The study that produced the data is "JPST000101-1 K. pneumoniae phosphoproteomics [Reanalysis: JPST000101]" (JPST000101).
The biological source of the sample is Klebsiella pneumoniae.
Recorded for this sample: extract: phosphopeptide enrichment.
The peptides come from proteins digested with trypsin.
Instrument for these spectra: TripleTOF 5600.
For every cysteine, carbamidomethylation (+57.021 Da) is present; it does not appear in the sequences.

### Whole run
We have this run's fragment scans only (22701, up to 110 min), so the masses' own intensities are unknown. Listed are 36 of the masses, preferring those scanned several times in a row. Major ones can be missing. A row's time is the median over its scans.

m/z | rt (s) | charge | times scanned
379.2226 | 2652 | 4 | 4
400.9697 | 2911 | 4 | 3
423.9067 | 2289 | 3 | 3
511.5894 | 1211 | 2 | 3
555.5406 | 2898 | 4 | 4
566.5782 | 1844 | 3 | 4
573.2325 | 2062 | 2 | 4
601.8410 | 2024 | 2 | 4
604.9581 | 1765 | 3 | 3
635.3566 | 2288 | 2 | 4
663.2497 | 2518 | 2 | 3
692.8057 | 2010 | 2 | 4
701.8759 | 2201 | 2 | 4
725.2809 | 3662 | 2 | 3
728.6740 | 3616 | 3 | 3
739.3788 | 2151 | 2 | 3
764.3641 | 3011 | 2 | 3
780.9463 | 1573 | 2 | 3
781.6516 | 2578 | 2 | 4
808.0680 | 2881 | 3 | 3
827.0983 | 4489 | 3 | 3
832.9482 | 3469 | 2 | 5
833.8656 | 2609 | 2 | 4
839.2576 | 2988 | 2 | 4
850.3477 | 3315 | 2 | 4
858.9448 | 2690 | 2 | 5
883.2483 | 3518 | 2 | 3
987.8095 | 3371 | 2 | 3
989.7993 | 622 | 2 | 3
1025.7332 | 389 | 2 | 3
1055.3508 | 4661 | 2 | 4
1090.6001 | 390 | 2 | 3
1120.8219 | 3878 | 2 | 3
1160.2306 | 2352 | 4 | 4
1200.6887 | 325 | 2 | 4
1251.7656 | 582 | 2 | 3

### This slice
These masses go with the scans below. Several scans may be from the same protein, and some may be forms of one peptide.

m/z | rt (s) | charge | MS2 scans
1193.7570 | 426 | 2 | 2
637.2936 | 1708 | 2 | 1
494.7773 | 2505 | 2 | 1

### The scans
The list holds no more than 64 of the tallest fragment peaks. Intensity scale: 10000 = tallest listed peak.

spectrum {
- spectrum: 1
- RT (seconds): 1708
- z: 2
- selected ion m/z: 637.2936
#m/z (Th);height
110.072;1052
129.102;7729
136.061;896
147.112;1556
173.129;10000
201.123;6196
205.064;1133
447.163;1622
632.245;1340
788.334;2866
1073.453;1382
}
Potential peptides:
1) TVVADGVGQGY[Phospho]K (confidence 0.90)
Ions assigned:
| m/z | ion |
|---|---|
| 173.129 | a(2) |
| 129.102 | y(1)-H2O |
| 201.123 | b(2) |
| 788.334 | y(7) |
| 447.163 | y(3) |
| 147.112 | y(1) |
| 1073.453 | y(10) |
| 632.245 | y(5) |

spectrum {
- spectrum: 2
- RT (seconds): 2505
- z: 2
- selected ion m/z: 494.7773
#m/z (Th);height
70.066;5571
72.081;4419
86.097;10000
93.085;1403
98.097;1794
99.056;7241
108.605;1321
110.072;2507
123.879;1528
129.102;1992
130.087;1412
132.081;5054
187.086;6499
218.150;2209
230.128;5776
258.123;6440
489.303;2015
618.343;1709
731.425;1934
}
Potential peptides:
1) AWLETAVAK (confidence 0.99)
Ions assigned:
| m/z | ion |
|---|---|
| 86.097 | imm L/I |
| 258.123 | b(2) |
| 230.128 | a(2) |
| 72.081 | imm V |
| 218.150 | y(2) |
| 489.303 | y(5) |
| 129.102 | y(1)-H2O |
| 731.425 | y(7) |
| 618.343 | y(6) |
| 130.087 | y(1)-NH3 |

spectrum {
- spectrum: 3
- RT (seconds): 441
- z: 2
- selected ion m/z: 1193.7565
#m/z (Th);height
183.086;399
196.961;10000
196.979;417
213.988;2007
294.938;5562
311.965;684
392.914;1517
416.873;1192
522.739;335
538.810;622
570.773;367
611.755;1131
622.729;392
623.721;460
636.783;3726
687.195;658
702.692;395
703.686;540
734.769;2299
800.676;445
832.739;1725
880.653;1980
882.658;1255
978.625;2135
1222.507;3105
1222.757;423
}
Potential peptides: none found

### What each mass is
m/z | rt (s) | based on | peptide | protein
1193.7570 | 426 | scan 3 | no label | -
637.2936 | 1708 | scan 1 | TVVADGVGQGY[Phospho]K | KPN78578_01770
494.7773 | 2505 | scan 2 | AWLETAVAK | galU